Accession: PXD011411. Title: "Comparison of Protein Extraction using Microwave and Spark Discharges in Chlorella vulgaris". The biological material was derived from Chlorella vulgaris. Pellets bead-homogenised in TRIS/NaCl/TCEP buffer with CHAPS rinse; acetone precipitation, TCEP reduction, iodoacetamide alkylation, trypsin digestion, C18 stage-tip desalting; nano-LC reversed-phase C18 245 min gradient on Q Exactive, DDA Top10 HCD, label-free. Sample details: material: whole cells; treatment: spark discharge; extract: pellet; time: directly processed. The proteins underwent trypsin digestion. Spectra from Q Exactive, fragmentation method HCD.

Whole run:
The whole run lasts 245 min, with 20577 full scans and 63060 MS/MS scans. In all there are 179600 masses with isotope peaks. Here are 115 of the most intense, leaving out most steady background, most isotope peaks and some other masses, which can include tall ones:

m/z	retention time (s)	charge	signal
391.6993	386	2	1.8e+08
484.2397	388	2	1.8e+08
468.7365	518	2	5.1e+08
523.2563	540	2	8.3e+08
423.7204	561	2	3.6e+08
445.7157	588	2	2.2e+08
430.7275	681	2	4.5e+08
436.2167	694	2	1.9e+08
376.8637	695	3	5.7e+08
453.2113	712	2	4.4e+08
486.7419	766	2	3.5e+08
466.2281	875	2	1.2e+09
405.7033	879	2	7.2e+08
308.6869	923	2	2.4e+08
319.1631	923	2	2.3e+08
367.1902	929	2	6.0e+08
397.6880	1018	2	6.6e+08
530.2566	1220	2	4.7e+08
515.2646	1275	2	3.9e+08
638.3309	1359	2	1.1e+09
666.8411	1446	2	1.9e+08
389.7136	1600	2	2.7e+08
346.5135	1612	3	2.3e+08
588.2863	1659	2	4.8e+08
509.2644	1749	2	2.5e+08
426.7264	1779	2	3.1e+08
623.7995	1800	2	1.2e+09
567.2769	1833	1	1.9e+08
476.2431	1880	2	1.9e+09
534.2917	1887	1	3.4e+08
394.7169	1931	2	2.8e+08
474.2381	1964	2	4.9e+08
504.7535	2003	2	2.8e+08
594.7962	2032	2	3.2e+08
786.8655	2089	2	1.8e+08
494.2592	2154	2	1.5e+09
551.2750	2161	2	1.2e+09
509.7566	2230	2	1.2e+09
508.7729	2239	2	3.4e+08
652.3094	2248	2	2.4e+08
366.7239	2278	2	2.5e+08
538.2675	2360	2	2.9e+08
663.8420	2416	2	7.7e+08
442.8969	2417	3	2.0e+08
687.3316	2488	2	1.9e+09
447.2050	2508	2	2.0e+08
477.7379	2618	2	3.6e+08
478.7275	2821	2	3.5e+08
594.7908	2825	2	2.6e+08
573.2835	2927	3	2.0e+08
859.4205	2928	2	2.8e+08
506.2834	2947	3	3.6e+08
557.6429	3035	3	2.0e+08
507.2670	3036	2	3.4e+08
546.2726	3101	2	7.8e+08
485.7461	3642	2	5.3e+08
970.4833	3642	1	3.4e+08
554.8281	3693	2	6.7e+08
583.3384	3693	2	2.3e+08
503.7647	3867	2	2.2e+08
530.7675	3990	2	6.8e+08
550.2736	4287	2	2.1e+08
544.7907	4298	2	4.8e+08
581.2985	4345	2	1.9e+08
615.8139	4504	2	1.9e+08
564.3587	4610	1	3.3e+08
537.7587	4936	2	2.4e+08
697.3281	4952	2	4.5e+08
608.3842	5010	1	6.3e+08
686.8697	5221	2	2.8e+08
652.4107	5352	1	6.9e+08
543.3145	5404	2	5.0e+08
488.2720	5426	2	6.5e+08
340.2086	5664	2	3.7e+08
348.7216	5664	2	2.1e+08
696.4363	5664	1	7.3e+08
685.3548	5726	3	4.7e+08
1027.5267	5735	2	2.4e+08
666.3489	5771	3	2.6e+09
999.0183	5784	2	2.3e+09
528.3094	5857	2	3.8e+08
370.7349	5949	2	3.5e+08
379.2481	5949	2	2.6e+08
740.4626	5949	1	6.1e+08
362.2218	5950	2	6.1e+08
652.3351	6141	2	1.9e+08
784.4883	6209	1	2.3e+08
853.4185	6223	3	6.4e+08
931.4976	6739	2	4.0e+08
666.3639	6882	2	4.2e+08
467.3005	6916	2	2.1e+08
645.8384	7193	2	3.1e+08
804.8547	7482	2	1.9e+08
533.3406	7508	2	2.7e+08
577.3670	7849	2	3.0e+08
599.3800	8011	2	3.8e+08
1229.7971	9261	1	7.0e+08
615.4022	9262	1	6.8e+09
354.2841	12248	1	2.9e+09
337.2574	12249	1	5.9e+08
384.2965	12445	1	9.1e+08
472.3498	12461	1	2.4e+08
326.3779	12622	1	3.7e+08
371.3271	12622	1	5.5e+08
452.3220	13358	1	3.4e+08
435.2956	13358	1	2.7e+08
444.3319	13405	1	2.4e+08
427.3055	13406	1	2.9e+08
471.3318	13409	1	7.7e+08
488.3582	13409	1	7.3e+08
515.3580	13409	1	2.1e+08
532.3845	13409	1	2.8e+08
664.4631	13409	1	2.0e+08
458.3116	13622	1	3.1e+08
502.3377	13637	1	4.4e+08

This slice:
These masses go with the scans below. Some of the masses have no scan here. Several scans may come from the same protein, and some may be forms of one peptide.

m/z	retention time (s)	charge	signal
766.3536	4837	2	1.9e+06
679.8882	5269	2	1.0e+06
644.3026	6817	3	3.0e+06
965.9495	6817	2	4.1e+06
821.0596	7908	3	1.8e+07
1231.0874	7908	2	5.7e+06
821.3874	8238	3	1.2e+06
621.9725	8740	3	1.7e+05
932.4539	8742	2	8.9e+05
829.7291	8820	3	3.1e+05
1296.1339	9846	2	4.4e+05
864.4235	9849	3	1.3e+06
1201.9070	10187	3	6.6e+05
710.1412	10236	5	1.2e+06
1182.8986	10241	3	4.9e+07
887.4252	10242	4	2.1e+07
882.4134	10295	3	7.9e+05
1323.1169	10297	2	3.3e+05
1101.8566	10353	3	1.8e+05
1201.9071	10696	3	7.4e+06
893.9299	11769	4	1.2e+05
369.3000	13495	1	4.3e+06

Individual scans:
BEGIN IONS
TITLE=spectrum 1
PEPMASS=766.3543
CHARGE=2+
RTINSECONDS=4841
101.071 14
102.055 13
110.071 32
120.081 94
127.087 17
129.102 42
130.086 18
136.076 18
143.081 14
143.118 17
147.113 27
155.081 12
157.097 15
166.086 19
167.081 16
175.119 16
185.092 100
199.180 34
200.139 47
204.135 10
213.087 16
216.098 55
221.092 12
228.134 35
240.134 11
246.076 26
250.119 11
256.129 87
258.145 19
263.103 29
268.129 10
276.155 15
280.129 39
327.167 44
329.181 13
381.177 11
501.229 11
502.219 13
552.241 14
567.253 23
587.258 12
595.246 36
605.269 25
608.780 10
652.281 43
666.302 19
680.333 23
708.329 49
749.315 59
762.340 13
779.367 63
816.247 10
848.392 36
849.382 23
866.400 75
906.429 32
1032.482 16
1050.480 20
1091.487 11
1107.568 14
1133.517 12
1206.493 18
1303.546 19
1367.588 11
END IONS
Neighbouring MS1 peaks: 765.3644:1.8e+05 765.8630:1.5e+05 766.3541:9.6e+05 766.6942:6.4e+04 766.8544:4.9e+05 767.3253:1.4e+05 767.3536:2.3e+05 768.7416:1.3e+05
Ranked matches:
1. NLDDHLASPSTTNF	99%
From: Chlorophyll a-b binding protein, chloroplastic (D9Q98_001760, A0A9D4TV63)
Assignments: 166.086 [y1] | 280.129 [y2] | 381.177 [y3] | 666.302 [y6] | 228.134 [b2] | 595.246 [b5] | 708.329 [b6] | 779.367 [b7] | 866.400 [b8] | 1050.480 [b10] | 263.103 [y2-NH3] | 762.340 [b7-NH3] | 848.392 [b8-H2O] | 1032.482 [b10-H2O] | 1133.517 [b11-H2O] | 200.139 [a2] | 567.253 [a5] | 680.333 [a6] | 256.129 [int ASP] | 501.229 [int PSTTN] | 110.071 [Imm-H] | 120.081 [Imm-F]

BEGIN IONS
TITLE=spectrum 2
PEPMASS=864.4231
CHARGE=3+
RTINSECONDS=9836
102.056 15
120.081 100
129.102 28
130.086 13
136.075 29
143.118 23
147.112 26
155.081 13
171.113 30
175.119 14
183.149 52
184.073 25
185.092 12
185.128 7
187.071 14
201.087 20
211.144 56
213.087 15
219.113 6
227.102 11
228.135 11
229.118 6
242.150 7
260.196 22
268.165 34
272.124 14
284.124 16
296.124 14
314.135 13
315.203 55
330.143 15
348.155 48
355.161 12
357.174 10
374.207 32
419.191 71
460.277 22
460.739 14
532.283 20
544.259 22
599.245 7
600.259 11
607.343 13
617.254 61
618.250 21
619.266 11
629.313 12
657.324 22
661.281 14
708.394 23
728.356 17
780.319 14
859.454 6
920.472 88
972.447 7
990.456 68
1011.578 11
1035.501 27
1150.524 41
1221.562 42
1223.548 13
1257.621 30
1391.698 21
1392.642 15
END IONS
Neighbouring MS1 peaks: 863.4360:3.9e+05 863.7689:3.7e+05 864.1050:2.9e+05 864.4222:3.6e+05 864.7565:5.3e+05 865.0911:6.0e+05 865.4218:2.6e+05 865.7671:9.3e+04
Ranked matches:
1. PLYPGEAFDPLGLADDPDTFAELK	99%
From: Chlorophyll a-b binding protein, chloroplastic (D9Q98_001760, A0A9D4TV63)
Assignments: 147.112 [y1] | 260.196 [y2] | 460.277 [y4] | 607.343 [y5] | 708.394 [y6] | 920.472 [y8] | 460.739 [y8 2+] | 1035.501 [y9] | 1150.524 [y10] | 1221.562 [y11] | 211.144 [b2] | 374.207 [b3] | 657.324 [b6] | 728.356 [b7] | 990.456 [b9] | 1257.621 [b12] | 129.102 [y1-H2O] | 130.086 [y1-NH3] | 972.447 [b9-H2O] | 183.149 [a2] | 143.118 [int LG-CO] | 155.081 [int PG] | 171.113 [int LG] | 185.092 [int DP-CO] | 185.128 [int LA] | 187.071 [int GE] | 201.087 [int EA] | 213.087 [int DP] | 219.113 [int AF] | 242.150 [int GLA] | 268.165 [int PLG] | 284.124 [int PGE] | 296.124 [int PDT-H2O] | 314.135 [int PDT] | 330.143 [int EAF-H2O] | 348.155 [int EAF] | 355.161 [int PGEA] | 357.174 [int GLAD] | 617.254 [int PGEAFD] | 661.281 [int PDTFAE] | 102.056 [Imm-E] | 120.081 [Imm-F] | 136.075 [Imm-Y]

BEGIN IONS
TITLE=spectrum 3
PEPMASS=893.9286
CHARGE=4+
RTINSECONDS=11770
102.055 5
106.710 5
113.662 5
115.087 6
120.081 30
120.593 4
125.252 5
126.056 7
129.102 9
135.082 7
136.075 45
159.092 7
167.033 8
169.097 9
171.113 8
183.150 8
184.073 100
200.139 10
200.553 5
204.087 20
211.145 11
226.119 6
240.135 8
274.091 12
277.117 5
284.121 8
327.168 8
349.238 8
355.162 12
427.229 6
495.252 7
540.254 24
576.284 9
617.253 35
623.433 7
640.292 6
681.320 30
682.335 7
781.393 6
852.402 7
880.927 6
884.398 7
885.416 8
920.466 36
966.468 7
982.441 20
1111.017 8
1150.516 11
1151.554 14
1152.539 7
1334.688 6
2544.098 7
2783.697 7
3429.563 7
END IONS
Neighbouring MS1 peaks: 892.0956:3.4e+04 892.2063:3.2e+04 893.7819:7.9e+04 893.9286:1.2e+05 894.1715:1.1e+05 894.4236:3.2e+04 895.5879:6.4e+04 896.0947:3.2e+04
Ranked matches:
1. [Delta:H(2)C(2)]-VSGGPAGEVSDPLYPGEAFDPLGLADDPDTFAELK	30%
2. another sequence or form	70%
From: Chlorophyll a-b binding protein, chloroplastic (D9Q98_001760, A0A9D4TV63), if the peptide is right
Assignments: 920.466 [y8] | 1150.516 [y10] | 327.168 [b4] | 495.252 [b6] | 681.320 [b8] | 982.441 [b11] | 129.102 [y1-H2O] | 3429.563 [y34-H2O] | 284.121 [int PGE] | 617.253 [int PGEAFD] | 102.055 [Imm-E] | 120.081 [Imm-F] | 136.075 [Imm-Y]

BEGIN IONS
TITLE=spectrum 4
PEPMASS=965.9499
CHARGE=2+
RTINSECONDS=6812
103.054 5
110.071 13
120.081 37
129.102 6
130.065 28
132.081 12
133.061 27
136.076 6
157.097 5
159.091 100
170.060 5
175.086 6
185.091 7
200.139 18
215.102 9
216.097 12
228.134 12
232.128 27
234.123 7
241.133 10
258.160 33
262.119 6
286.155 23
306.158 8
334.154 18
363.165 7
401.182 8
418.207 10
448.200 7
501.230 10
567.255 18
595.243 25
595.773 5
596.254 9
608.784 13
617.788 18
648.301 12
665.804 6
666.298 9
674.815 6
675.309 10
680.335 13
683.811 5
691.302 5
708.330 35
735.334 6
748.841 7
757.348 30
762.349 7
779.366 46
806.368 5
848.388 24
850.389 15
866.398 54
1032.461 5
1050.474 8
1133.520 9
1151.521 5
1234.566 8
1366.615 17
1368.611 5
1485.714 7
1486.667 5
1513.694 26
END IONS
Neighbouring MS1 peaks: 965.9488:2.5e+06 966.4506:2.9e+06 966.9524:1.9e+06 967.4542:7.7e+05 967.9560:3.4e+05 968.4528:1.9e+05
Against scan 1, the neutral mass is about 399.19 Da heavier. The peaks in common include that scan's b2, b5, b6, b7, b8 and b10.
Ranked matches:
1. NLDDHLASPSTTNFWVN	99%
From: Chlorophyll a-b binding protein, chloroplastic (D9Q98_001760, A0A9D4TV63)
Assignments: 133.061 [y1] | 232.128 [y2] | 418.207 [y3] | 228.134 [b2] | 595.243 [b5] | 708.330 [b6] | 779.366 [b7] | 866.398 [b8] | 1050.474 [b10] | 1151.521 [b11] | 1366.615 [b13] | 683.811 [b13 2+] | 1513.694 [b14] | 757.348 [b14 2+] | 850.389 [b15 2+] | 215.102 [y2-NH3] | 401.182 [y3-NH3] | 691.302 [b6-NH3] | 762.349 [b7-NH3] | 848.388 [b8-H2O] | 1032.461 [b10-H2O] | 1133.520 [b11-H2O] | 567.255 [b11-H2O 2+] | 1234.566 [b12-H2O] | 617.788 [b12-H2O 2+] | 674.815 [b13-H2O 2+] | 675.309 [b13-NH3 2+] | 748.841 [b14-NH3 2+] | 200.139 [a2] | 680.335 [a6] | 157.097 [int SP-CO] | 185.091 [int SP] | 216.097 [int TN] | 234.123 [int NF-CO] | 258.160 [int WV-CO] | 262.119 [int NF] | 286.155 [int WV] | 306.158 [int FW-CO] | 334.154 [int FW] | 363.165 [int TNF] | 448.200 [int NFW] | 501.230 [int PSTTN] | 648.301 [int PSTTNF] | 110.071 [Imm-H] | 120.081 [Imm-F] | 159.091 [Imm-W]

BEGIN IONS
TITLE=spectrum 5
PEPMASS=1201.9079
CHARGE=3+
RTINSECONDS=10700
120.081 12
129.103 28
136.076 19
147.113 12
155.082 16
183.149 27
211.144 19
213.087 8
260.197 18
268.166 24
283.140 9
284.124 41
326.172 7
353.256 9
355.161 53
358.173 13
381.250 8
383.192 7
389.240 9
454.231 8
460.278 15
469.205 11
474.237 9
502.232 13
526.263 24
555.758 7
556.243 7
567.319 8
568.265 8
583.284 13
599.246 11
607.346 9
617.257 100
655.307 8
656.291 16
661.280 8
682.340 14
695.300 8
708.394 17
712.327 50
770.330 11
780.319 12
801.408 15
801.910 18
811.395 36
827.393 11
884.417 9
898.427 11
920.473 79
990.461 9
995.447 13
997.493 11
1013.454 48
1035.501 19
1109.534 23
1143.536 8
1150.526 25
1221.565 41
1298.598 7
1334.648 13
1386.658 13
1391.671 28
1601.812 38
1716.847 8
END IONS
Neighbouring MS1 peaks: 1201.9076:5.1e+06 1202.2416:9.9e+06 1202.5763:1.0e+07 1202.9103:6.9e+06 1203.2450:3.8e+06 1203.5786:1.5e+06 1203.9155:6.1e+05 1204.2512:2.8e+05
Against scan 2, this peptide measures about 1012.45 Da heavier. The peaks in common include scan 2's y2, y4, y5, y6, y8, y9, y10 and y11. Shifted by that mass: scan 2's b3 to 1386.658 (b14 here).
Ranked matches:
1. [Carbamidomethyl]-VSGGPAGEVSDPLYPGEAFDPLGLADDPDTFAELK	75%
2. another sequence or form	25%
From: Chlorophyll a-b binding protein, chloroplastic (D9Q98_001760, A0A9D4TV63), if the peptide is right
Assignments: 147.113 [y1] | 260.197 [y2] | 389.240 [y3] | 460.278 [y4] | 607.346 [y5] | 708.394 [y6] | 920.473 [y8] | 1035.501 [y9] | 1150.526 [y10] | 1221.565 [y11] | 1334.648 [y12] | 1391.671 [y13] | 1601.812 [y15] | 801.408 [y15 2+] | 1716.847 [y16] | 1109.534 [y21 2+] | 358.173 [b4] | 526.263 [b6] | 583.284 [b7] | 712.327 [b8] | 811.395 [b9] | 898.427 [b10] | 1013.454 [b11] | 1386.658 [b14] | 283.140 [b3-H2O] | 995.447 [b11-H2O] | 129.103 [a1] | 155.082 [int GP] | 183.149 [int PL-CO] | 211.144 [int PL] | 213.087 [int DP] | 268.166 [int PLG] | 284.124 [int PGE] | 326.172 [int DPL] | 355.161 [int PAGE] | 381.250 [int PLGL] | 383.192 [int DPLG] | 454.231 [int PAGEV] | 502.232 [int PGEAF] | 567.319 [int PLGLAD] | 617.257 [int PGEAFD] | 661.280 [int PDTFAE] | 120.081 [Imm-F] | 136.076 [Imm-Y] | 801.910 [y15 2+ M+1]

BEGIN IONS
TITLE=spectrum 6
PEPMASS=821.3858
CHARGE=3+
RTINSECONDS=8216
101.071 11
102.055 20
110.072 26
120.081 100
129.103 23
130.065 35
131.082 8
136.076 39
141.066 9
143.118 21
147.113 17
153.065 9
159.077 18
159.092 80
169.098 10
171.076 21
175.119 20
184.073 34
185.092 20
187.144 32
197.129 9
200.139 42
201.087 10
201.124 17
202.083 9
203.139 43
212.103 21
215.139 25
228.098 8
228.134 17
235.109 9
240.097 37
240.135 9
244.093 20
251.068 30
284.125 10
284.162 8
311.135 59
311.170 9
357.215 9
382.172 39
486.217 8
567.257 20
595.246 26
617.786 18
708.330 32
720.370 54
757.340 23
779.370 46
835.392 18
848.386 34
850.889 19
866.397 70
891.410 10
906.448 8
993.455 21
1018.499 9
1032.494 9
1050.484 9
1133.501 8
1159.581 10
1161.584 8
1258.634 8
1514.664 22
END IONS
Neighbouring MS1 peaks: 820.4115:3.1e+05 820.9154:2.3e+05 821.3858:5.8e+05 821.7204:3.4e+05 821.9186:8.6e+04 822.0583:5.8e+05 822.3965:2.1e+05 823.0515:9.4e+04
Compared with scan 4, this peptide measures about 531.25 Da heavier. Shared peaks include that scan's b2, b5, b6, b7, b8 and b10.
Ranked matches:
1. NLDDHLASPSTTN[Deamidated]FWVNSASTLA	70%
2. NLDDHLASPSTTNFWVN[Deamidated]SASTLA	15%
3. another sequence or form	15%
From: Chlorophyll a-b binding protein, chloroplastic (D9Q98_001760, A0A9D4TV63)
Assignments under the best match: 203.139 [y2] | 228.134 [b2] | 595.246 [b5] | 708.330 [b6] | 779.370 [b7] | 866.397 [b8] | 1050.484 [b10] | 1514.664 [b14] | 850.889 [b15 2+] | 848.386 [b8-H2O] | 567.257 [b11-H2O 2+] | 617.786 [b12-H2O 2+] | 891.410 [b16-H2O 2+] | 200.139 [a2] | 131.082 [int AS-CO] | 141.066 [int AS-H2O] | 159.077 [int AS] | 184.073 [int NS-H2O] | 185.092 [int SP] | 187.144 [int TL-CO] | 197.129 [int TL-H2O] | 202.083 [int NS] | 215.139 [int TL] | 110.072 [Imm-H] | 120.081 [Imm-F] | 159.092 [Imm-W]

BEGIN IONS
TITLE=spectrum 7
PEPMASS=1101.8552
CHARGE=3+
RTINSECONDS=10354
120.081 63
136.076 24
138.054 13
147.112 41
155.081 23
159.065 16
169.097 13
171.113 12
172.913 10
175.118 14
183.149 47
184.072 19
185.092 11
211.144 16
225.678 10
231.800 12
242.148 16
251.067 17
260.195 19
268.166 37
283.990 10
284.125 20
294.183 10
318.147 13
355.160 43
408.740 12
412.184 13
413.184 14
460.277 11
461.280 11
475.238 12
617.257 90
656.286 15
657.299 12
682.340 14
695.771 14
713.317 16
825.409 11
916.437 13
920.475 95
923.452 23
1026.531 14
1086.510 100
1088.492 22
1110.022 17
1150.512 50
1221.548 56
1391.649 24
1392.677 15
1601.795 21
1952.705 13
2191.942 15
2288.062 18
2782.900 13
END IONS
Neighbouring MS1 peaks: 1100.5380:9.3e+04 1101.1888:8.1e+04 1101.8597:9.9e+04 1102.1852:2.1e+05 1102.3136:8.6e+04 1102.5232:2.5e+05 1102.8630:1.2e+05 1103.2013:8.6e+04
Against scan 2, this peptide measures about 712.30 Da heavier. Recurring here: that scan's y1, y2, y4, y8, y10 and y11. Moved by the same mass: scan 2's b2 to 923.452 (b10 here), b3 to 1086.510 (b11 here).
Ranked matches:
1. GPAGEVSDPLYPGEAFDPLGLADDPDTFAELK	90%
From: Chlorophyll a-b binding protein, chloroplastic (D9Q98_001760, A0A9D4TV63)
Assignments: 147.112 [y1] | 260.195 [y2] | 460.277 [y4] | 920.475 [y8] | 1150.512 [y10] | 1221.548 [y11] | 1391.649 [y13] | 1601.795 [y15] | 155.081 [b2] | 412.184 [b5] | 713.317 [b8] | 923.452 [b10] | 1086.510 [b11] | 169.097 [int PA] | 171.113 [int LG] | 183.149 [int PL-CO] | 211.144 [int PL] | 242.148 [int GLA] | 268.166 [int PLG] | 284.125 [int PGE] | 318.147 [int YPG] | 355.160 [int PAGE] | 617.257 [int PGEAFD] | 120.081 [Imm-F] | 136.076 [Imm-Y]

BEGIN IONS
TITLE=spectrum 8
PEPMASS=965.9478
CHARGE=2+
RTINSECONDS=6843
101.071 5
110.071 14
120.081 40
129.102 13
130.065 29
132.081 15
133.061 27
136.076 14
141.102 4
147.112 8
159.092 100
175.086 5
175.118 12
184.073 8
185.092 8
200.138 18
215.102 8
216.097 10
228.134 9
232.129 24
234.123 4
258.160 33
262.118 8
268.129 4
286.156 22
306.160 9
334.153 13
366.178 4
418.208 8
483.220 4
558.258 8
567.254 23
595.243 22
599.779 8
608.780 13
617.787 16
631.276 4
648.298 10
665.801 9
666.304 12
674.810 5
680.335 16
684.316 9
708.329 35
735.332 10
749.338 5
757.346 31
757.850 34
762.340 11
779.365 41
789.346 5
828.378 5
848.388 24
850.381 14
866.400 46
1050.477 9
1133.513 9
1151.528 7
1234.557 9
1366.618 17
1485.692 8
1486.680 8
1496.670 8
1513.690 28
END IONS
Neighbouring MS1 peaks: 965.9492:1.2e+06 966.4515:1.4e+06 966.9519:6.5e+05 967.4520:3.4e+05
Same precursor as scan 4. Recurring here: that scan's b11, b13, b14, b14 2+, b15 2+, y1, y2 and y3.
Ranked matches:
1. NLDDHLASPSTTNFWVN	99%
From: Chlorophyll a-b binding protein, chloroplastic (D9Q98_001760, A0A9D4TV63)
Assignments: 133.061 [y1] | 232.129 [y2] | 418.208 [y3] | 228.134 [b2] | 595.243 [b5] | 708.329 [b6] | 779.365 [b7] | 866.400 [b8] | 1050.477 [b10] | 1151.528 [b11] | 1366.618 [b13] | 1513.690 [b14] | 757.346 [b14 2+] | 850.381 [b15 2+] | 215.102 [y2-NH3] | 762.340 [b7-NH3] | 848.388 [b8-H2O] | 1133.513 [b11-H2O] | 1234.557 [b12-H2O] | 617.787 [b12-H2O 2+] | 674.810 [b13-H2O 2+] | 1496.670 [b14-NH3] | 200.138 [a2] | 567.254 [a5] | 680.335 [a6] | 1485.692 [a14] | 185.092 [int SP] | 216.097 [int TN] | 234.123 [int NF-CO] | 258.160 [int WV-CO] | 262.118 [int NF] | 286.156 [int WV] | 306.160 [int FW-CO] | 334.153 [int FW] | 366.178 [int DHL] | 648.298 [int PSTTNF] | 110.071 [Imm-H] | 120.081 [Imm-F] | 159.092 [Imm-W] | 757.850 [b14 2+ M+1]

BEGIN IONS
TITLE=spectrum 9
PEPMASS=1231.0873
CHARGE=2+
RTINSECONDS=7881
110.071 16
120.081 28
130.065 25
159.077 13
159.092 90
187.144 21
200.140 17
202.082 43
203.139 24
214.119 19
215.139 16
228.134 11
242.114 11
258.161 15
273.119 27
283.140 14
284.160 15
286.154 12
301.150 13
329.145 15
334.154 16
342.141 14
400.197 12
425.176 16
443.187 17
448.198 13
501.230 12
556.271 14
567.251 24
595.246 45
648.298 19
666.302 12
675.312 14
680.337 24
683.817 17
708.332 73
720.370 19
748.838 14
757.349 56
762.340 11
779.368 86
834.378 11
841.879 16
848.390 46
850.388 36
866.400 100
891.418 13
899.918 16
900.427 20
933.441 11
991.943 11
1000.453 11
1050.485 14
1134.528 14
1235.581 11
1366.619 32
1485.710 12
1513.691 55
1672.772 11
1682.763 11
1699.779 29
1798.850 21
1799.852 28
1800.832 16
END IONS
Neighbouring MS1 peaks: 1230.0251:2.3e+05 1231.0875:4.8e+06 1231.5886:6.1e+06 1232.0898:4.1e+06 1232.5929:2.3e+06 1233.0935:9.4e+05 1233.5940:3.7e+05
Relative to scan 4, the neutral mass is about 530.27 Da heavier. The peaks in common include scan 4's b7, b8, b10, b13, b13 2+, b14, b14 2+ and b15 2+.
Ranked matches:
1. NLDDHLASPSTTNFWVNSASTLA	99%
From: Chlorophyll a-b binding protein, chloroplastic (D9Q98_001760, A0A9D4TV63)
Assignments: 203.139 [y2] | 228.134 [b2] | 595.246 [b5] | 708.332 [b6] | 779.368 [b7] | 866.400 [b8] | 1050.485 [b10] | 1366.619 [b13] | 683.817 [b13 2+] | 1513.691 [b14] | 757.349 [b14 2+] | 1699.779 [b15] | 850.388 [b15 2+] | 1798.850 [b16] | 899.918 [b16 2+] | 1000.453 [b18 2+] | 762.340 [b7-NH3] | 848.390 [b8-H2O] | 748.838 [b14-NH3 2+] | 841.879 [b15-NH3 2+] | 891.418 [b16-NH3 2+] | 991.943 [b18-NH3 2+] | 200.140 [a2] | 567.251 [a5] | 680.337 [a6] | 159.077 [int AS] | 187.144 [int TL-CO] | 202.082 [int NS] | 214.119 [int VN] | 215.139 [int TL] | 258.161 [int WV-CO] | 273.119 [int NSA] | 283.140 [int VNS-H2O] | 286.154 [int WV] | 301.150 [int VNS] | 334.154 [int FW] | 400.197 [int WVN] | 448.198 [int NFW] | 501.230 [int PSTTN] | 648.298 [int PSTTNF] | 110.071 [Imm-H] | 120.081 [Imm-F] | 159.092 [Imm-W] | 900.427 [b16 2+ M+1] | 1799.852 [b16 M+1]

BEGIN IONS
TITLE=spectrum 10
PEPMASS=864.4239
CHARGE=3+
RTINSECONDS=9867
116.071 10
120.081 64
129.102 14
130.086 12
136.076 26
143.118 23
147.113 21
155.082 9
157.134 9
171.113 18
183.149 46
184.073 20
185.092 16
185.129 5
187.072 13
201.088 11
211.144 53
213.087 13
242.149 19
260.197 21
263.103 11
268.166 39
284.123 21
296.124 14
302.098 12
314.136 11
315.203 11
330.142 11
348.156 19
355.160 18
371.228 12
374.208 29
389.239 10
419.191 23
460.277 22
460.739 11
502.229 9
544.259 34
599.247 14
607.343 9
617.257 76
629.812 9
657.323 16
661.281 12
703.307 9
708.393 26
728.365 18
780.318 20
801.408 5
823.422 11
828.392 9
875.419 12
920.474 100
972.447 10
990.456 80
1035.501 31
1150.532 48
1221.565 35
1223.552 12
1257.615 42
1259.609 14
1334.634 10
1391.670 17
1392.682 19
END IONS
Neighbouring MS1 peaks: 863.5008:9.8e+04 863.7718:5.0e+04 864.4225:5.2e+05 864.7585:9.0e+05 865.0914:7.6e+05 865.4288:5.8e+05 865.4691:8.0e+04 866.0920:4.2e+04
Same precursor as scan 2. Shared peaks include that scan's y4, y5, y6, y8, y8 2+, y9, y10 and y11.
Ranked matches:
1. PLYPGEAFDPLGLADDPDTFAELK	99%
From: Chlorophyll a-b binding protein, chloroplastic (D9Q98_001760, A0A9D4TV63)
Assignments: 147.113 [y1] | 260.197 [y2] | 389.239 [y3] | 460.277 [y4] | 607.343 [y5] | 708.393 [y6] | 823.422 [y7] | 920.474 [y8] | 460.739 [y8 2+] | 1035.501 [y9] | 1150.532 [y10] | 1221.565 [y11] | 1391.670 [y13] | 801.408 [y15 2+] | 211.144 [b2] | 374.208 [b3] | 657.323 [b6] | 728.365 [b7] | 990.456 [b9] | 1257.615 [b12] | 129.102 [y1-H2O] | 130.086 [y1-NH3] | 371.228 [y3-H2O] | 972.447 [b9-H2O] | 183.149 [a2] | 143.118 [int LG-CO] | 155.082 [int PG] | 157.134 [int LA-CO] | 171.113 [int LG] | 185.092 [int DP-CO] | 185.129 [int LA] | 187.072 [int GE] | 201.088 [int EA] | 213.087 [int DP] | 242.149 [int GLA] | 263.103 [int FD] | 268.166 [int PLG] | 284.123 [int PGE] | 296.124 [int PDT-H2O] | 302.098 [int ADD] | 314.136 [int PDT] | 330.142 [int EAF-H2O] | 348.156 [int EAF] | 355.160 [int PGEA] | 502.229 [int PGEAF] | 617.257 [int PGEAFD] | 661.281 [int PDTFAE] | 120.081 [Imm-F] | 136.076 [Imm-Y] | 1392.682 [y13 M+1]

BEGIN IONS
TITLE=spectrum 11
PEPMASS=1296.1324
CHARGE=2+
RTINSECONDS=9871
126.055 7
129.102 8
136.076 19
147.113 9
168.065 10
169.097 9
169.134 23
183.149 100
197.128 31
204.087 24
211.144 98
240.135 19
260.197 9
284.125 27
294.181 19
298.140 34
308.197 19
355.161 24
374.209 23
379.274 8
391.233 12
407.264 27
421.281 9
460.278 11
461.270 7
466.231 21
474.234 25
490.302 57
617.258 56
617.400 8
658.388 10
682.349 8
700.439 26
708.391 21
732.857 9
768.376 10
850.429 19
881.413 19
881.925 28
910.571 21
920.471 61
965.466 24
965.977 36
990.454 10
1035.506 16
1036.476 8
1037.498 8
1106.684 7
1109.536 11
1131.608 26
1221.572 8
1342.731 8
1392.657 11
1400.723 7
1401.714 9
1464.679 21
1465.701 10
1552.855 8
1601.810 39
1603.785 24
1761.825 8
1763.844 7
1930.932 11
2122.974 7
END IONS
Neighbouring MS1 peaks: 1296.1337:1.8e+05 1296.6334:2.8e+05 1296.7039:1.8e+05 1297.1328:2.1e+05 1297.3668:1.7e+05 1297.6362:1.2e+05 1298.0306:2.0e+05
Same neutral mass as scan 10, in a different charge state and at about the same time. Recurring here: scan 10's b9, y1, y2, y4, y6, y8, y9 and y11.
Ranked matches:
1. PLYPGEAFDPLGLADDPDTFAELK	90%
From: Chlorophyll a-b binding protein, chloroplastic (D9Q98_001760, A0A9D4TV63)
Assignments: 147.113 [y1] | 260.197 [y2] | 460.278 [y4] | 708.391 [y6] | 920.471 [y8] | 1035.506 [y9] | 1221.572 [y11] | 1601.810 [y15] | 1109.536 [y21 2+] | 211.144 [b2] | 374.209 [b3] | 990.454 [b9] | 129.102 [y1-H2O] | 183.149 [a2] | 284.125 [int PGE] | 355.161 [int PGEA] | 617.258 [int PGEAFD] | 136.076 [Imm-Y]

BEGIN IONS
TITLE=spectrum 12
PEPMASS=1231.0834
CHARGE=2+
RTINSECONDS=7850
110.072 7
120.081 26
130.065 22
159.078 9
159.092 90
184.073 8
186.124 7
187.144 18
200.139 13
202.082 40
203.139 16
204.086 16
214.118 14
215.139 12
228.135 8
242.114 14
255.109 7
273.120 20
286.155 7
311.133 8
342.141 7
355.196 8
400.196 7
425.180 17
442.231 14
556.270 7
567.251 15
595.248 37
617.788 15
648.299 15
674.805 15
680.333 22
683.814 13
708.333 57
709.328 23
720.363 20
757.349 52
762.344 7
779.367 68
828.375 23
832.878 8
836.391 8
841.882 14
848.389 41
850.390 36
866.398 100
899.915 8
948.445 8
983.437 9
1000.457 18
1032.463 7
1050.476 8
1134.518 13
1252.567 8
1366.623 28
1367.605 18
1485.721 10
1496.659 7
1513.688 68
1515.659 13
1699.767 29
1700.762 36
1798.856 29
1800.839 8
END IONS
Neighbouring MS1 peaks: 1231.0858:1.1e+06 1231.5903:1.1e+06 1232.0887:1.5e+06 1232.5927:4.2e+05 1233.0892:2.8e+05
The same precursor as scan 9. The peaks in common include scan 9's b14, b14 2+, b15, b15 2+, b16, b16 2+, b18 2+ and y2.
Ranked matches:
1. NLDDHLASPSTTNFWVNSASTLA	99%
From: Chlorophyll a-b binding protein, chloroplastic (D9Q98_001760, A0A9D4TV63)
Assignments: 203.139 [y2] | 228.135 [b2] | 595.248 [b5] | 708.333 [b6] | 779.367 [b7] | 866.398 [b8] | 1050.476 [b10] | 1252.567 [b12] | 1366.623 [b13] | 683.814 [b13 2+] | 1513.688 [b14] | 757.349 [b14 2+] | 1699.767 [b15] | 850.390 [b15 2+] | 1798.856 [b16] | 899.915 [b16 2+] | 1000.457 [b18 2+] | 762.344 [b7-NH3] | 848.389 [b8-H2O] | 1032.463 [b10-H2O] | 1134.518 [b11-NH3] | 617.788 [b12-H2O 2+] | 674.805 [b13-H2O 2+] | 1496.659 [b14-NH3] | 841.882 [b15-NH3 2+] | 200.139 [a2] | 567.251 [a5] | 680.333 [a6] | 184.073 [int NS-H2O] | 186.124 [int VN-CO] | 187.144 [int TL-CO] | 202.082 [int NS] | 214.118 [int VN] | 215.139 [int TL] | 255.109 [int NSA-H2O] | 273.120 [int NSA] | 286.155 [int WV] | 400.196 [int WVN] | 648.299 [int PSTTNF] | 110.072 [Imm-H] | 120.081 [Imm-F] | 159.092 [Imm-W] | 1700.762 [b15 M+1]

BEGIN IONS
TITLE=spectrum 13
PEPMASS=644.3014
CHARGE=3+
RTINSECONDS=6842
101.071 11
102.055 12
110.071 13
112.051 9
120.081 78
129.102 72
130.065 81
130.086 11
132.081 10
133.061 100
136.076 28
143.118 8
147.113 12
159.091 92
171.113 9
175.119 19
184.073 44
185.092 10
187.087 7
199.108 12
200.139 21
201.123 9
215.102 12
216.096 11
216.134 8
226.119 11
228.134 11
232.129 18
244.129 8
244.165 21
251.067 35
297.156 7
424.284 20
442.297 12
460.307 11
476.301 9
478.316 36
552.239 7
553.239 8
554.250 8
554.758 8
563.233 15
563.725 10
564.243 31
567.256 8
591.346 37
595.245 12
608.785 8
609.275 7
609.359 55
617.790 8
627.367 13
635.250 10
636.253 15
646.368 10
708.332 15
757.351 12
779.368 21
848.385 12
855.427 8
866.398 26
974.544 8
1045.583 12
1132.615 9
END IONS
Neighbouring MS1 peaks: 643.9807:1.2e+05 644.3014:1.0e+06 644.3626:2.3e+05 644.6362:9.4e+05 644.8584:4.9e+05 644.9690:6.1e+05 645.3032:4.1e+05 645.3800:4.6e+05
Same neutral mass as scan 8, at another charge and at about the same time. Shared peaks include that scan's b2, b5, b6, b7, b8, b14 2+, y1 and y2.
Ranked matches:
1. NLDDHLASPSTTNFWVN	99%
From: Chlorophyll a-b binding protein, chloroplastic (D9Q98_001760, A0A9D4TV63)
Assignments: 133.061 [y1] | 232.129 [y2] | 228.134 [b2] | 595.245 [b5] | 708.332 [b6] | 779.368 [b7] | 866.398 [b8] | 757.351 [b14 2+] | 215.102 [y2-NH3] | 848.385 [b8-H2O] | 617.790 [b12-H2O 2+] | 200.139 [a2] | 567.256 [a5] | 110.071 [Imm-H] | 120.081 [Imm-F] | 159.091 [Imm-W]

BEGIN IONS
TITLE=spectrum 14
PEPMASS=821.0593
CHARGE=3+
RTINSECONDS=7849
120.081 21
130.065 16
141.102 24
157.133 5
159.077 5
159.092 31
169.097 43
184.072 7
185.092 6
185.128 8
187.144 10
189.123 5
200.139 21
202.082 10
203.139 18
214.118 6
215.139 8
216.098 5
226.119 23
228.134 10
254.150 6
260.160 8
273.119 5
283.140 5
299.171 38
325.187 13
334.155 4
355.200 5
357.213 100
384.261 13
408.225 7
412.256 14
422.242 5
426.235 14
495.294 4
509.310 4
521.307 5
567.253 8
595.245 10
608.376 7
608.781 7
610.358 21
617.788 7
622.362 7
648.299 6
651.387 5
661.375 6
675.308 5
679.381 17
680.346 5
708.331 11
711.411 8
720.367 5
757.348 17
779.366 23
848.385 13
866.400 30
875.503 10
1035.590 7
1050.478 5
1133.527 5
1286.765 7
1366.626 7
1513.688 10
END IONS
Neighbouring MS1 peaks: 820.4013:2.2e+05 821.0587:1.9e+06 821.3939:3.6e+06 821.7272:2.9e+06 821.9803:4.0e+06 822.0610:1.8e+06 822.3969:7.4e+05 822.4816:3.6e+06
The same neutral mass as scan 12, in a different charge state and at about the same time. Recurring here: scan 12's b6, b7, b8, b10, b13, b14, b14 2+ and y2.
Ranked matches:
1. NLDDHLASPSTTNFWVNSASTLA	90%
From: Chlorophyll a-b binding protein, chloroplastic (D9Q98_001760, A0A9D4TV63)
Assignments: 203.139 [y2] | 228.134 [b2] | 595.245 [b5] | 708.331 [b6] | 779.366 [b7] | 866.400 [b8] | 1050.478 [b10] | 1366.626 [b13] | 1513.688 [b14] | 757.348 [b14 2+] | 185.128 [y2-H2O] | 848.385 [b8-H2O] | 1133.527 [b11-H2O] | 617.788 [b12-H2O 2+] | 200.139 [a2] | 567.253 [a5] | 273.119 [int NSA] | 648.299 [int PSTTNF] | 120.081 [Imm-F] | 159.092 [Imm-W]

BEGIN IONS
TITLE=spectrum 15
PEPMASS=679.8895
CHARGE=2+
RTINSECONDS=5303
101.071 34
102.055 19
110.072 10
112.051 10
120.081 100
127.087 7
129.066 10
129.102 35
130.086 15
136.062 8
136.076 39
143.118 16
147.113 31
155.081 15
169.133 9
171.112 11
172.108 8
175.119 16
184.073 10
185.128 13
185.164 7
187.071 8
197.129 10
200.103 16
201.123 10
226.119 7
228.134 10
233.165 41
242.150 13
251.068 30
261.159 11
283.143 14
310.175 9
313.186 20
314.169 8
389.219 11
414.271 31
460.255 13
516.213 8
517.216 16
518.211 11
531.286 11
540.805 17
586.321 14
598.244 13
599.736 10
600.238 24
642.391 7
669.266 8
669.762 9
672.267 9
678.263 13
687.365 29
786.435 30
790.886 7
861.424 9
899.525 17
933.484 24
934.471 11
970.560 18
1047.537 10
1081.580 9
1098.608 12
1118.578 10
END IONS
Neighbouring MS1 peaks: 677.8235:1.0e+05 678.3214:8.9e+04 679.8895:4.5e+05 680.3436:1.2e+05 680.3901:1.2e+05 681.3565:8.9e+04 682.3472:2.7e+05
Ranked matches:
1. FIQAIVTGDGPIK	99%
From: Chlorophyll a-b binding protein, chloroplastic (D9Q98_001760, A0A9D4TV63)
Assignments: 147.113 [y1] | 414.271 [y4] | 586.321 [y6] | 687.365 [y7] | 786.435 [y8] | 899.525 [y9] | 970.560 [y10] | 1098.608 [y11] | 261.159 [b2] | 389.219 [b3] | 460.255 [b4] | 129.102 [y1-H2O] | 130.086 [y1-NH3] | 540.805 [y11-H2O 2+] | 1081.580 [b11-H2O] | 233.165 [a2] | 313.186 [int IQA] | 101.071 [Imm-Q] | 120.081 [Imm-F]

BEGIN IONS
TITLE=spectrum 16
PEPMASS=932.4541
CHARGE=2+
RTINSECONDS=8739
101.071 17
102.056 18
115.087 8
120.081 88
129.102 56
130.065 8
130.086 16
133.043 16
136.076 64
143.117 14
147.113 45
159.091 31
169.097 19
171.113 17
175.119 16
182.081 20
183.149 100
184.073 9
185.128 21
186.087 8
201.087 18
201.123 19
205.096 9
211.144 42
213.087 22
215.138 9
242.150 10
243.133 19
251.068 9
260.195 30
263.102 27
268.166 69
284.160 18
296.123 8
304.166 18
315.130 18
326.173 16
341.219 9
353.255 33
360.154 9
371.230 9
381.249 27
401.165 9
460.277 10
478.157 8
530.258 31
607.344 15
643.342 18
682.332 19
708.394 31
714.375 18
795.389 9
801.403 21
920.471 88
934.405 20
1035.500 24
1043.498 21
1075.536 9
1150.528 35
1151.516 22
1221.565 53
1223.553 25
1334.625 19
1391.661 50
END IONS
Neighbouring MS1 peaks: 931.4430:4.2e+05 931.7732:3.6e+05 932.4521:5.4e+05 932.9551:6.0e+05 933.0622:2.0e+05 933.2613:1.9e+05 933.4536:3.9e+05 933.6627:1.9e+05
Against scan 2, the neutral mass is about 727.35 Da lighter. The peaks in common include that scan's y2, y4, y5, y6, y8, y9, y10 and y11. Moved by the same mass: that scan's b9 to 263.102 (b2 here), b12 to 530.258 (b5 here).
Ranked matches:
1. FDPLGLADDPDTFAELK	99%
From: Chlorophyll a-b binding protein, chloroplastic (D9Q98_001760, A0A9D4TV63)
Assignments: 147.113 [y1] | 260.195 [y2] | 460.277 [y4] | 607.344 [y5] | 708.394 [y6] | 920.471 [y8] | 1035.500 [y9] | 1150.528 [y10] | 1221.565 [y11] | 1334.625 [y12] | 1391.661 [y13] | 801.403 [y15 2+] | 263.102 [b2] | 360.154 [b3] | 530.258 [b5] | 643.342 [b6] | 714.375 [b7] | 129.102 [y1-H2O] | 130.086 [y1-NH3] | 371.230 [y3-H2O] | 242.150 [int GLA] | 268.166 [int PLG] | 326.173 [int DPL] | 381.249 [int PLGL] | 102.056 [Imm-E] | 120.081 [Imm-F]

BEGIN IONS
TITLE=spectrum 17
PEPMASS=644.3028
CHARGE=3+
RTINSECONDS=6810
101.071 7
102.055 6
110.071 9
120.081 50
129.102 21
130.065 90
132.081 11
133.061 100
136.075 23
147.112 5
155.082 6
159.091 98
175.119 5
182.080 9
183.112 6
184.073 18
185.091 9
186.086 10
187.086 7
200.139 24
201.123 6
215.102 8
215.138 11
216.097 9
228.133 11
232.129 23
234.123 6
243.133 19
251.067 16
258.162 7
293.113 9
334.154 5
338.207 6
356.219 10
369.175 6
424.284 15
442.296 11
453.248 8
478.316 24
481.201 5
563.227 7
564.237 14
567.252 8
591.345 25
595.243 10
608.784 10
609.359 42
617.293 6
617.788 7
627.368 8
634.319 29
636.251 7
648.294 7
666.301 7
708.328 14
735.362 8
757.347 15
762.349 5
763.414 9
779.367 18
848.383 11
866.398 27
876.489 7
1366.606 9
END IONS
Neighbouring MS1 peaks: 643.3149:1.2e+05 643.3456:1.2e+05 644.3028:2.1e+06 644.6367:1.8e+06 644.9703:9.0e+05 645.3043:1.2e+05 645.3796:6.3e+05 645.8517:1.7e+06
Same neutral mass as scan 4, in a different charge state and at about the same time. The peaks in common include that scan's b5, b6, b7, b8, b13, b14 2+, y1 and y2.
Ranked matches:
1. NLDDHLASPSTTNFWVN	99%
From: Chlorophyll a-b binding protein, chloroplastic (D9Q98_001760, A0A9D4TV63)
Assignments: 133.061 [y1] | 232.129 [y2] | 228.133 [b2] | 595.243 [b5] | 708.328 [b6] | 779.367 [b7] | 866.398 [b8] | 1366.606 [b13] | 757.347 [b14 2+] | 215.102 [y2-NH3] | 848.383 [b8-H2O] | 617.788 [b12-H2O 2+] | 200.139 [a2] | 567.252 [a5] | 185.091 [int SP] | 216.097 [int TN] | 334.154 [int FW] | 481.201 [int LDDH] | 648.294 [int PSTTNF] | 110.071 [Imm-H] | 120.081 [Imm-F] | 159.091 [Imm-W]

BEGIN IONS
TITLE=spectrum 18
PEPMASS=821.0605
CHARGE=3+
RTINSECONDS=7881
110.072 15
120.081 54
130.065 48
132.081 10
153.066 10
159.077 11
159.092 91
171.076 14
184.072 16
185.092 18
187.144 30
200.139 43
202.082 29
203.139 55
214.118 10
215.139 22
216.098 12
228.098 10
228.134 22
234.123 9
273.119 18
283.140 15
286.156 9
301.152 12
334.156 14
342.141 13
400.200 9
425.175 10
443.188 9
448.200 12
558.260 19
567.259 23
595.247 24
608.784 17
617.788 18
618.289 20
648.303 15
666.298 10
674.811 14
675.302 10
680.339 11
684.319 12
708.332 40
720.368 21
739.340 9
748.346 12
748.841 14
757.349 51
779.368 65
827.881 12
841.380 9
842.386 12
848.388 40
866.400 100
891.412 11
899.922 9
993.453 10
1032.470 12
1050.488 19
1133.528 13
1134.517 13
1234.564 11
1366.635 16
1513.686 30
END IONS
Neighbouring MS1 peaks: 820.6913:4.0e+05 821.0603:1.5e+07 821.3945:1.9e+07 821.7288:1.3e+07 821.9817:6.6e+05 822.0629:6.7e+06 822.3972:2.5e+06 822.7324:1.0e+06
Same neutral mass as scan 9, in a different charge state and at about the same time. Shared peaks include that scan's b6, b7, b8, b10, b14, b14 2+, b16 2+ and y2.
Ranked matches:
1. NLDDHLASPSTTNFWVNSASTLA	90%
From: Chlorophyll a-b binding protein, chloroplastic (D9Q98_001760, A0A9D4TV63)
Assignments: 203.139 [y2] | 228.134 [b2] | 595.247 [b5] | 708.332 [b6] | 779.368 [b7] | 866.400 [b8] | 1050.488 [b10] | 1513.686 [b14] | 757.349 [b14 2+] | 899.922 [b16 2+] | 848.388 [b8-H2O] | 1032.470 [b10-H2O] | 1133.528 [b11-H2O] | 567.259 [b11-H2O 2+] | 1234.564 [b12-H2O] | 617.788 [b12-H2O 2+] | 674.811 [b13-H2O 2+] | 675.302 [b13-NH3 2+] | 748.346 [b14-H2O 2+] | 748.841 [b14-NH3 2+] | 841.380 [b15-H2O 2+] | 891.412 [b16-NH3 2+] | 200.139 [a2] | 680.339 [a6] | 159.077 [int AS] | 184.072 [int NS-H2O] | 185.092 [int SP] | 187.144 [int TL-CO] | 202.082 [int NS] | 214.118 [int VN] | 215.139 [int TL] | 216.098 [int TN] | 273.119 [int NSA] | 283.140 [int VNS-H2O] | 286.156 [int WV] | 301.152 [int VNS] | 334.156 [int FW] | 400.200 [int WVN] | 448.200 [int NFW] | 648.303 [int PSTTNF] | 110.072 [Imm-H] | 120.081 [Imm-F] | 159.092 [Imm-W] | 618.289 [b12-H2O 2+ M+1]

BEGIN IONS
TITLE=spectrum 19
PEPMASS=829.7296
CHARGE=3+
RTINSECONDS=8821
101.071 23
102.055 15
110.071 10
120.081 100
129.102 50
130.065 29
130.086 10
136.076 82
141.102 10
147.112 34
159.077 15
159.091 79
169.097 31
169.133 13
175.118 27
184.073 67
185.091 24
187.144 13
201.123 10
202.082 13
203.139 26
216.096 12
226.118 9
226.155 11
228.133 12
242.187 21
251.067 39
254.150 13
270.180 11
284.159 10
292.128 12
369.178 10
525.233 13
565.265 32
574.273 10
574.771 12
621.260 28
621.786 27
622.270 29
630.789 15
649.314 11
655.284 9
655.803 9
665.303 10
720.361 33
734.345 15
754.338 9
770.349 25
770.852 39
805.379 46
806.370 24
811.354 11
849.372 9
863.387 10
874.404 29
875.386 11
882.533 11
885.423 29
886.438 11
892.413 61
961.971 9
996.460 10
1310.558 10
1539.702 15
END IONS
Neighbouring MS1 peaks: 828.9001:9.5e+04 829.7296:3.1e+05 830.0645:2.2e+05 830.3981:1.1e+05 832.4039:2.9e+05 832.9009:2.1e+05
Ranked matches:
1. [Delta:H(2)C(2)]-NLDDHLASPSTTNFWVNSASTLA	30%
2. another sequence or form	70%
From: Chlorophyll a-b binding protein, chloroplastic (D9Q98_001760, A0A9D4TV63), if the peptide is right
Assignments: 203.139 [y2] | 254.150 [b2] | 369.178 [b3] | 621.260 [b5] | 734.345 [b6] | 805.379 [b7] | 892.413 [b8] | 1539.702 [b14] | 770.349 [b14 2+] | 863.387 [b15 2+] | 874.404 [b8-H2O] | 875.386 [b8-NH3] | 630.789 [b12-H2O 2+] | 226.155 [a2] | 110.071 [Imm-H] | 120.081 [Imm-F] | 159.091 [Imm-W] | 770.852 [b14 2+ M+1]

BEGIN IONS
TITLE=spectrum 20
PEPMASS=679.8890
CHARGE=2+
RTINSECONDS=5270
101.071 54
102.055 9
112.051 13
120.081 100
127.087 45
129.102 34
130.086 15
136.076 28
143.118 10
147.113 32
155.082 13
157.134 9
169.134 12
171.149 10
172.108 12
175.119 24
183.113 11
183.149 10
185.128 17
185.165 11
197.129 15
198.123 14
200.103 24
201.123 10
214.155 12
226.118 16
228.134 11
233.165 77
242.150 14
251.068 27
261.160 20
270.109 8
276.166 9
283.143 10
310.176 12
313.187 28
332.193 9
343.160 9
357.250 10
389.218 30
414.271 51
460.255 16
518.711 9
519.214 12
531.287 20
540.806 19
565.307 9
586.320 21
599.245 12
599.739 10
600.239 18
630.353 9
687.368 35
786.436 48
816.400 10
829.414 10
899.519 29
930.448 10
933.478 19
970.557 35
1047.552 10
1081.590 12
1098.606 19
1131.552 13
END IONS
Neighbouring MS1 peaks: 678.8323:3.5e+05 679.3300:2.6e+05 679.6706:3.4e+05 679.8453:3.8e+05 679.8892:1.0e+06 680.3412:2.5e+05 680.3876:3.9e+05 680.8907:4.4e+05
Same precursor as scan 15. Shared peaks include scan 15's y1, y4, y6, y7, y8, y9, y10 and y11.
Ranked matches:
1. FIQAIVTGDGPIK	99%
From: Chlorophyll a-b binding protein, chloroplastic (D9Q98_001760, A0A9D4TV63)
Assignments: 147.113 [y1] | 357.250 [y3] | 414.271 [y4] | 586.320 [y6] | 687.368 [y7] | 786.436 [y8] | 899.519 [y9] | 970.557 [y10] | 1098.606 [y11] | 261.160 [b2] | 389.218 [b3] | 460.255 [b4] | 129.102 [y1-H2O] | 130.086 [y1-NH3] | 1081.590 [y11-NH3] | 540.806 [y11-H2O 2+] | 233.165 [a2] | 127.087 [int GP-CO] | 155.082 [int GP] | 157.134 [int AI-CO] | 172.108 [int QA-CO] | 183.113 [int VT-H2O] | 185.128 [int AI] | 200.103 [int QA] | 201.123 [int VT] | 214.155 [int IQ-CO] | 242.150 [int IQ] | 270.109 [int DGP] | 313.187 [int IQA] | 101.071 [Imm-Q] | 120.081 [Imm-F]

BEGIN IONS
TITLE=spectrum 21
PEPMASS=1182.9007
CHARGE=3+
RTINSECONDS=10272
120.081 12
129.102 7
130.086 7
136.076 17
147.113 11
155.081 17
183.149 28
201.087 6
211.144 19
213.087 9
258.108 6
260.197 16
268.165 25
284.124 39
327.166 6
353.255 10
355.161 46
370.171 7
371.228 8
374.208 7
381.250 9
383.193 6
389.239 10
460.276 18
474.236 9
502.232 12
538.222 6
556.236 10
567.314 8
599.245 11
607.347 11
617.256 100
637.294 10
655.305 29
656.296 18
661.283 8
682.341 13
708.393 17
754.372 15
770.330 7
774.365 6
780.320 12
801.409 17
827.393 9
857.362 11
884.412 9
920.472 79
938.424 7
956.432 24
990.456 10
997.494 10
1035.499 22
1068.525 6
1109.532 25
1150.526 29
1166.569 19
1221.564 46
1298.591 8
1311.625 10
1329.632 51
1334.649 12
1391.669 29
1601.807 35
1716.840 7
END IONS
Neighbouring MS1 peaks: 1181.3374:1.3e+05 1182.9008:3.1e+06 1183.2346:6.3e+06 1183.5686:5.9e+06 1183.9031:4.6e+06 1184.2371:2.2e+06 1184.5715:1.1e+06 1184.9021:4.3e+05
Against scan 7, the neutral mass is about 243.14 Da heavier. Shared peaks include that scan's y1, y2, y4, y8, y10, y11, y13 and y15. Moved by the same mass: that scan's b5 to 655.305 (b8 here), b8 to 956.432 (b11 here), b10 to 1166.569 (b13 here), b11 to 1329.632 (b14 here).
Ranked matches:
1. VSGGPAGEVSDPLYPGEAFDPLGLADDPDTFAELK	99%
From: Chlorophyll a-b binding protein, chloroplastic (D9Q98_001760, A0A9D4TV63)
Assignments: 147.113 [y1] | 260.197 [y2] | 389.239 [y3] | 460.276 [y4] | 607.347 [y5] | 708.393 [y6] | 920.472 [y8] | 1035.499 [y9] | 1150.526 [y10] | 1221.564 [y11] | 1334.649 [y12] | 1391.669 [y13] | 1601.807 [y15] | 801.409 [y15 2+] | 1716.840 [y16] | 1109.532 [y21 2+] | 655.305 [b8] | 754.372 [b9] | 956.432 [b11] | 1166.569 [b13] | 1329.632 [b14] | 129.102 [y1-H2O] | 130.086 [y1-NH3] | 371.228 [y3-H2O] | 637.294 [b8-H2O] | 938.424 [b11-H2O] | 1311.625 [b14-H2O] | 155.081 [int GP] | 183.149 [int PL-CO] | 201.087 [int EA] | 211.144 [int PL] | 213.087 [int DP] | 258.108 [int AGE] | 268.165 [int PLG] | 284.124 [int PGE] | 355.161 [int PAGE] | 374.208 [int PLY] | 381.250 [int PLGL] | 383.193 [int DPLG] | 502.232 [int PGEAF] | 567.314 [int PLGLAD] | 617.256 [int PGEAFD] | 661.283 [int PDTFAE] | 120.081 [Imm-F] | 136.076 [Imm-Y]

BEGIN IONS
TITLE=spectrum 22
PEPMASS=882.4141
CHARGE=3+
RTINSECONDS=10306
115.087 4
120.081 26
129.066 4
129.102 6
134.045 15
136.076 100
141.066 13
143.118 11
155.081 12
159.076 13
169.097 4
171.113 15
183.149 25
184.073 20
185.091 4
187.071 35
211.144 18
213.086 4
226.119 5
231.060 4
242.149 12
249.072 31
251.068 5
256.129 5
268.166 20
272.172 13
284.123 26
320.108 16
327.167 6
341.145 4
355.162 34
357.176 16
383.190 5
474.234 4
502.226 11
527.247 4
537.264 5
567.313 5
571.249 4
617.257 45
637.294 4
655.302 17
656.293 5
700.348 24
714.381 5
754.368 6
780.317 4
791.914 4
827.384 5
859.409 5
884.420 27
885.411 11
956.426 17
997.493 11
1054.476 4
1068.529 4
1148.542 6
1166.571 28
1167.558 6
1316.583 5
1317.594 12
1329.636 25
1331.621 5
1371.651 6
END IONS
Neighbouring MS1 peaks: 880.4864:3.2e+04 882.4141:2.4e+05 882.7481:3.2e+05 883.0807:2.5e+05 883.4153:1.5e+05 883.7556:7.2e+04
Relative to scan 21, this peptide measures about 901.46 Da lighter. Shared peaks include scan 21's b8, b9, b11, b13 and b14. Shifted by that mass: that scan's y9 to 134.045 (y1 here), y10 to 249.072 (y2 here), y11 to 320.108 (y3 here), y15 to 700.348 (y7 here).
Ranked matches:
1. VSGGPAGEVSDPLYPGEAFDPLGLADD	90%
From: Chlorophyll a-b binding protein, chloroplastic (D9Q98_001760, A0A9D4TV63)
Assignments: 134.045 [y1] | 249.072 [y2] | 320.108 [y3] | 700.348 [y7] | 1316.583 [y13] | 655.302 [b8] | 754.368 [b9] | 956.426 [b11] | 1166.571 [b13] | 1329.636 [b14] | 231.060 [y2-H2O] | 169.097 [b2-H2O] | 226.119 [b3-H2O] | 637.294 [b8-H2O] | 1148.542 [b13-H2O] | 242.149 [int GLA] | 268.166 [int PLG] | 284.123 [int PGE] | 355.162 [int PAGE] | 357.176 [int AGEV] | 383.190 [int DPLG] | 502.226 [int PGEAF] | 567.313 [int PLGLAD] | 617.257 [int PGEAFD] | 120.081 [Imm-F] | 136.076 [Imm-Y]

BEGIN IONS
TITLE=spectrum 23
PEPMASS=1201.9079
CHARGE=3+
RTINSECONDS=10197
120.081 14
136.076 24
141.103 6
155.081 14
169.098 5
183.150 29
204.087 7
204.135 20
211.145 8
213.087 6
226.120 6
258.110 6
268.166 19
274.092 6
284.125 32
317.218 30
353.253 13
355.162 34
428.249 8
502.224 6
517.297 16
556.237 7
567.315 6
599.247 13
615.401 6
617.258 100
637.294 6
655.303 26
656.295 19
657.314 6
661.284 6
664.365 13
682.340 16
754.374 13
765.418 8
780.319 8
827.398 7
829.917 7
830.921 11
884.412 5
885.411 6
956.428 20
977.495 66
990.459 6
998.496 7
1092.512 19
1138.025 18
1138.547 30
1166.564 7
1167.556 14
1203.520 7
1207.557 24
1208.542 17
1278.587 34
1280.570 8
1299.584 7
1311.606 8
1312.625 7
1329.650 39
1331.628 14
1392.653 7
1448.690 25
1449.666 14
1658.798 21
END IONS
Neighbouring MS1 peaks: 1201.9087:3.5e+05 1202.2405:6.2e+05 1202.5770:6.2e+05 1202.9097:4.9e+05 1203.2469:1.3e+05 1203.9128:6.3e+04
Ranked matches: no peptide assigned

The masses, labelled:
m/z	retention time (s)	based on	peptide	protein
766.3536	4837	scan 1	NLDDHLASPSTTNF	Chlorophyll a-b binding protein, chloroplastic (A0A9D4TV63)
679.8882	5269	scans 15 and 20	FIQAIVTGDGPIK	Chlorophyll a-b binding protein, chloroplastic (A0A9D4TV63)
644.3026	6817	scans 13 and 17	NLDDHLASPSTTNFWVN	Chlorophyll a-b binding protein, chloroplastic (A0A9D4TV63)
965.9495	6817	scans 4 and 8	NLDDHLASPSTTNFWVN	Chlorophyll a-b binding protein, chloroplastic (A0A9D4TV63)
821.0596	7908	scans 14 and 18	NLDDHLASPSTTNFWVNSASTLA	Chlorophyll a-b binding protein, chloroplastic (A0A9D4TV63)
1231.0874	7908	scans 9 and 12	NLDDHLASPSTTNFWVNSASTLA	Chlorophyll a-b binding protein, chloroplastic (A0A9D4TV63)
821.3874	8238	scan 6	NLDDHLASPSTTN[Deamidated]FWVNSASTLA (site uncertain)	Chlorophyll a-b binding protein, chloroplastic (A0A9D4TV63)
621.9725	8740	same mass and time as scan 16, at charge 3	FDPLGLADDPDTFAELK	Chlorophyll a-b binding protein, chloroplastic (A0A9D4TV63)
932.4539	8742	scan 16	FDPLGLADDPDTFAELK	Chlorophyll a-b binding protein, chloroplastic (A0A9D4TV63)
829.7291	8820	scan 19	[Delta:H(2)C(2)]-NLDDHLASPSTTNFWVNSASTLA (only a guess)	Chlorophyll a-b binding protein, chloroplastic (A0A9D4TV63), if the peptide is right
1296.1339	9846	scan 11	PLYPGEAFDPLGLADDPDTFAELK	Chlorophyll a-b binding protein, chloroplastic (A0A9D4TV63)
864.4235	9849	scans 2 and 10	PLYPGEAFDPLGLADDPDTFAELK	Chlorophyll a-b binding protein, chloroplastic (A0A9D4TV63)
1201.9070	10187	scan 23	no label	-
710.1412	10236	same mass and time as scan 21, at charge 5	VSGGPAGEVSDPLYPGEAFDPLGLADDPDTFAELK	Chlorophyll a-b binding protein, chloroplastic (A0A9D4TV63)
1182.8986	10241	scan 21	VSGGPAGEVSDPLYPGEAFDPLGLADDPDTFAELK	Chlorophyll a-b binding protein, chloroplastic (A0A9D4TV63)
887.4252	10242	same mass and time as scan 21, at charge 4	VSGGPAGEVSDPLYPGEAFDPLGLADDPDTFAELK	Chlorophyll a-b binding protein, chloroplastic (A0A9D4TV63)
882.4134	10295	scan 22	VSGGPAGEVSDPLYPGEAFDPLGLADD	Chlorophyll a-b binding protein, chloroplastic (A0A9D4TV63)
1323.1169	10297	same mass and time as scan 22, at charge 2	VSGGPAGEVSDPLYPGEAFDPLGLADD	Chlorophyll a-b binding protein, chloroplastic (A0A9D4TV63)
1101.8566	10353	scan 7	GPAGEVSDPLYPGEAFDPLGLADDPDTFAELK	Chlorophyll a-b binding protein, chloroplastic (A0A9D4TV63)
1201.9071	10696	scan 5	[Carbamidomethyl]-VSGGPAGEVSDPLYPGEAFDPLGLADDPDTFAELK (uncertain)	Chlorophyll a-b binding protein, chloroplastic (A0A9D4TV63), if the peptide is right
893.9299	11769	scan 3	[Delta:H(2)C(2)]-VSGGPAGEVSDPLYPGEAFDPLGLADDPDTFAELK (only a guess)	Chlorophyll a-b binding protein, chloroplastic (A0A9D4TV63), if the peptide is right
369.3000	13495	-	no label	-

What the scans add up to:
- Scans 1, 2, 4, 6, 7, 8, 9, 10, 11, 12, 13, 14, 15, 16, 17, 18, 20, 21 and 22: 9 peptides of Chlorophyll a-b binding protein, chloroplastic (D9Q98_001760, A0A9D4TV63). These scans cover residues 156-190 and 208-243 of its 243 residues. Scans 3, 5 and 19 may belong here too.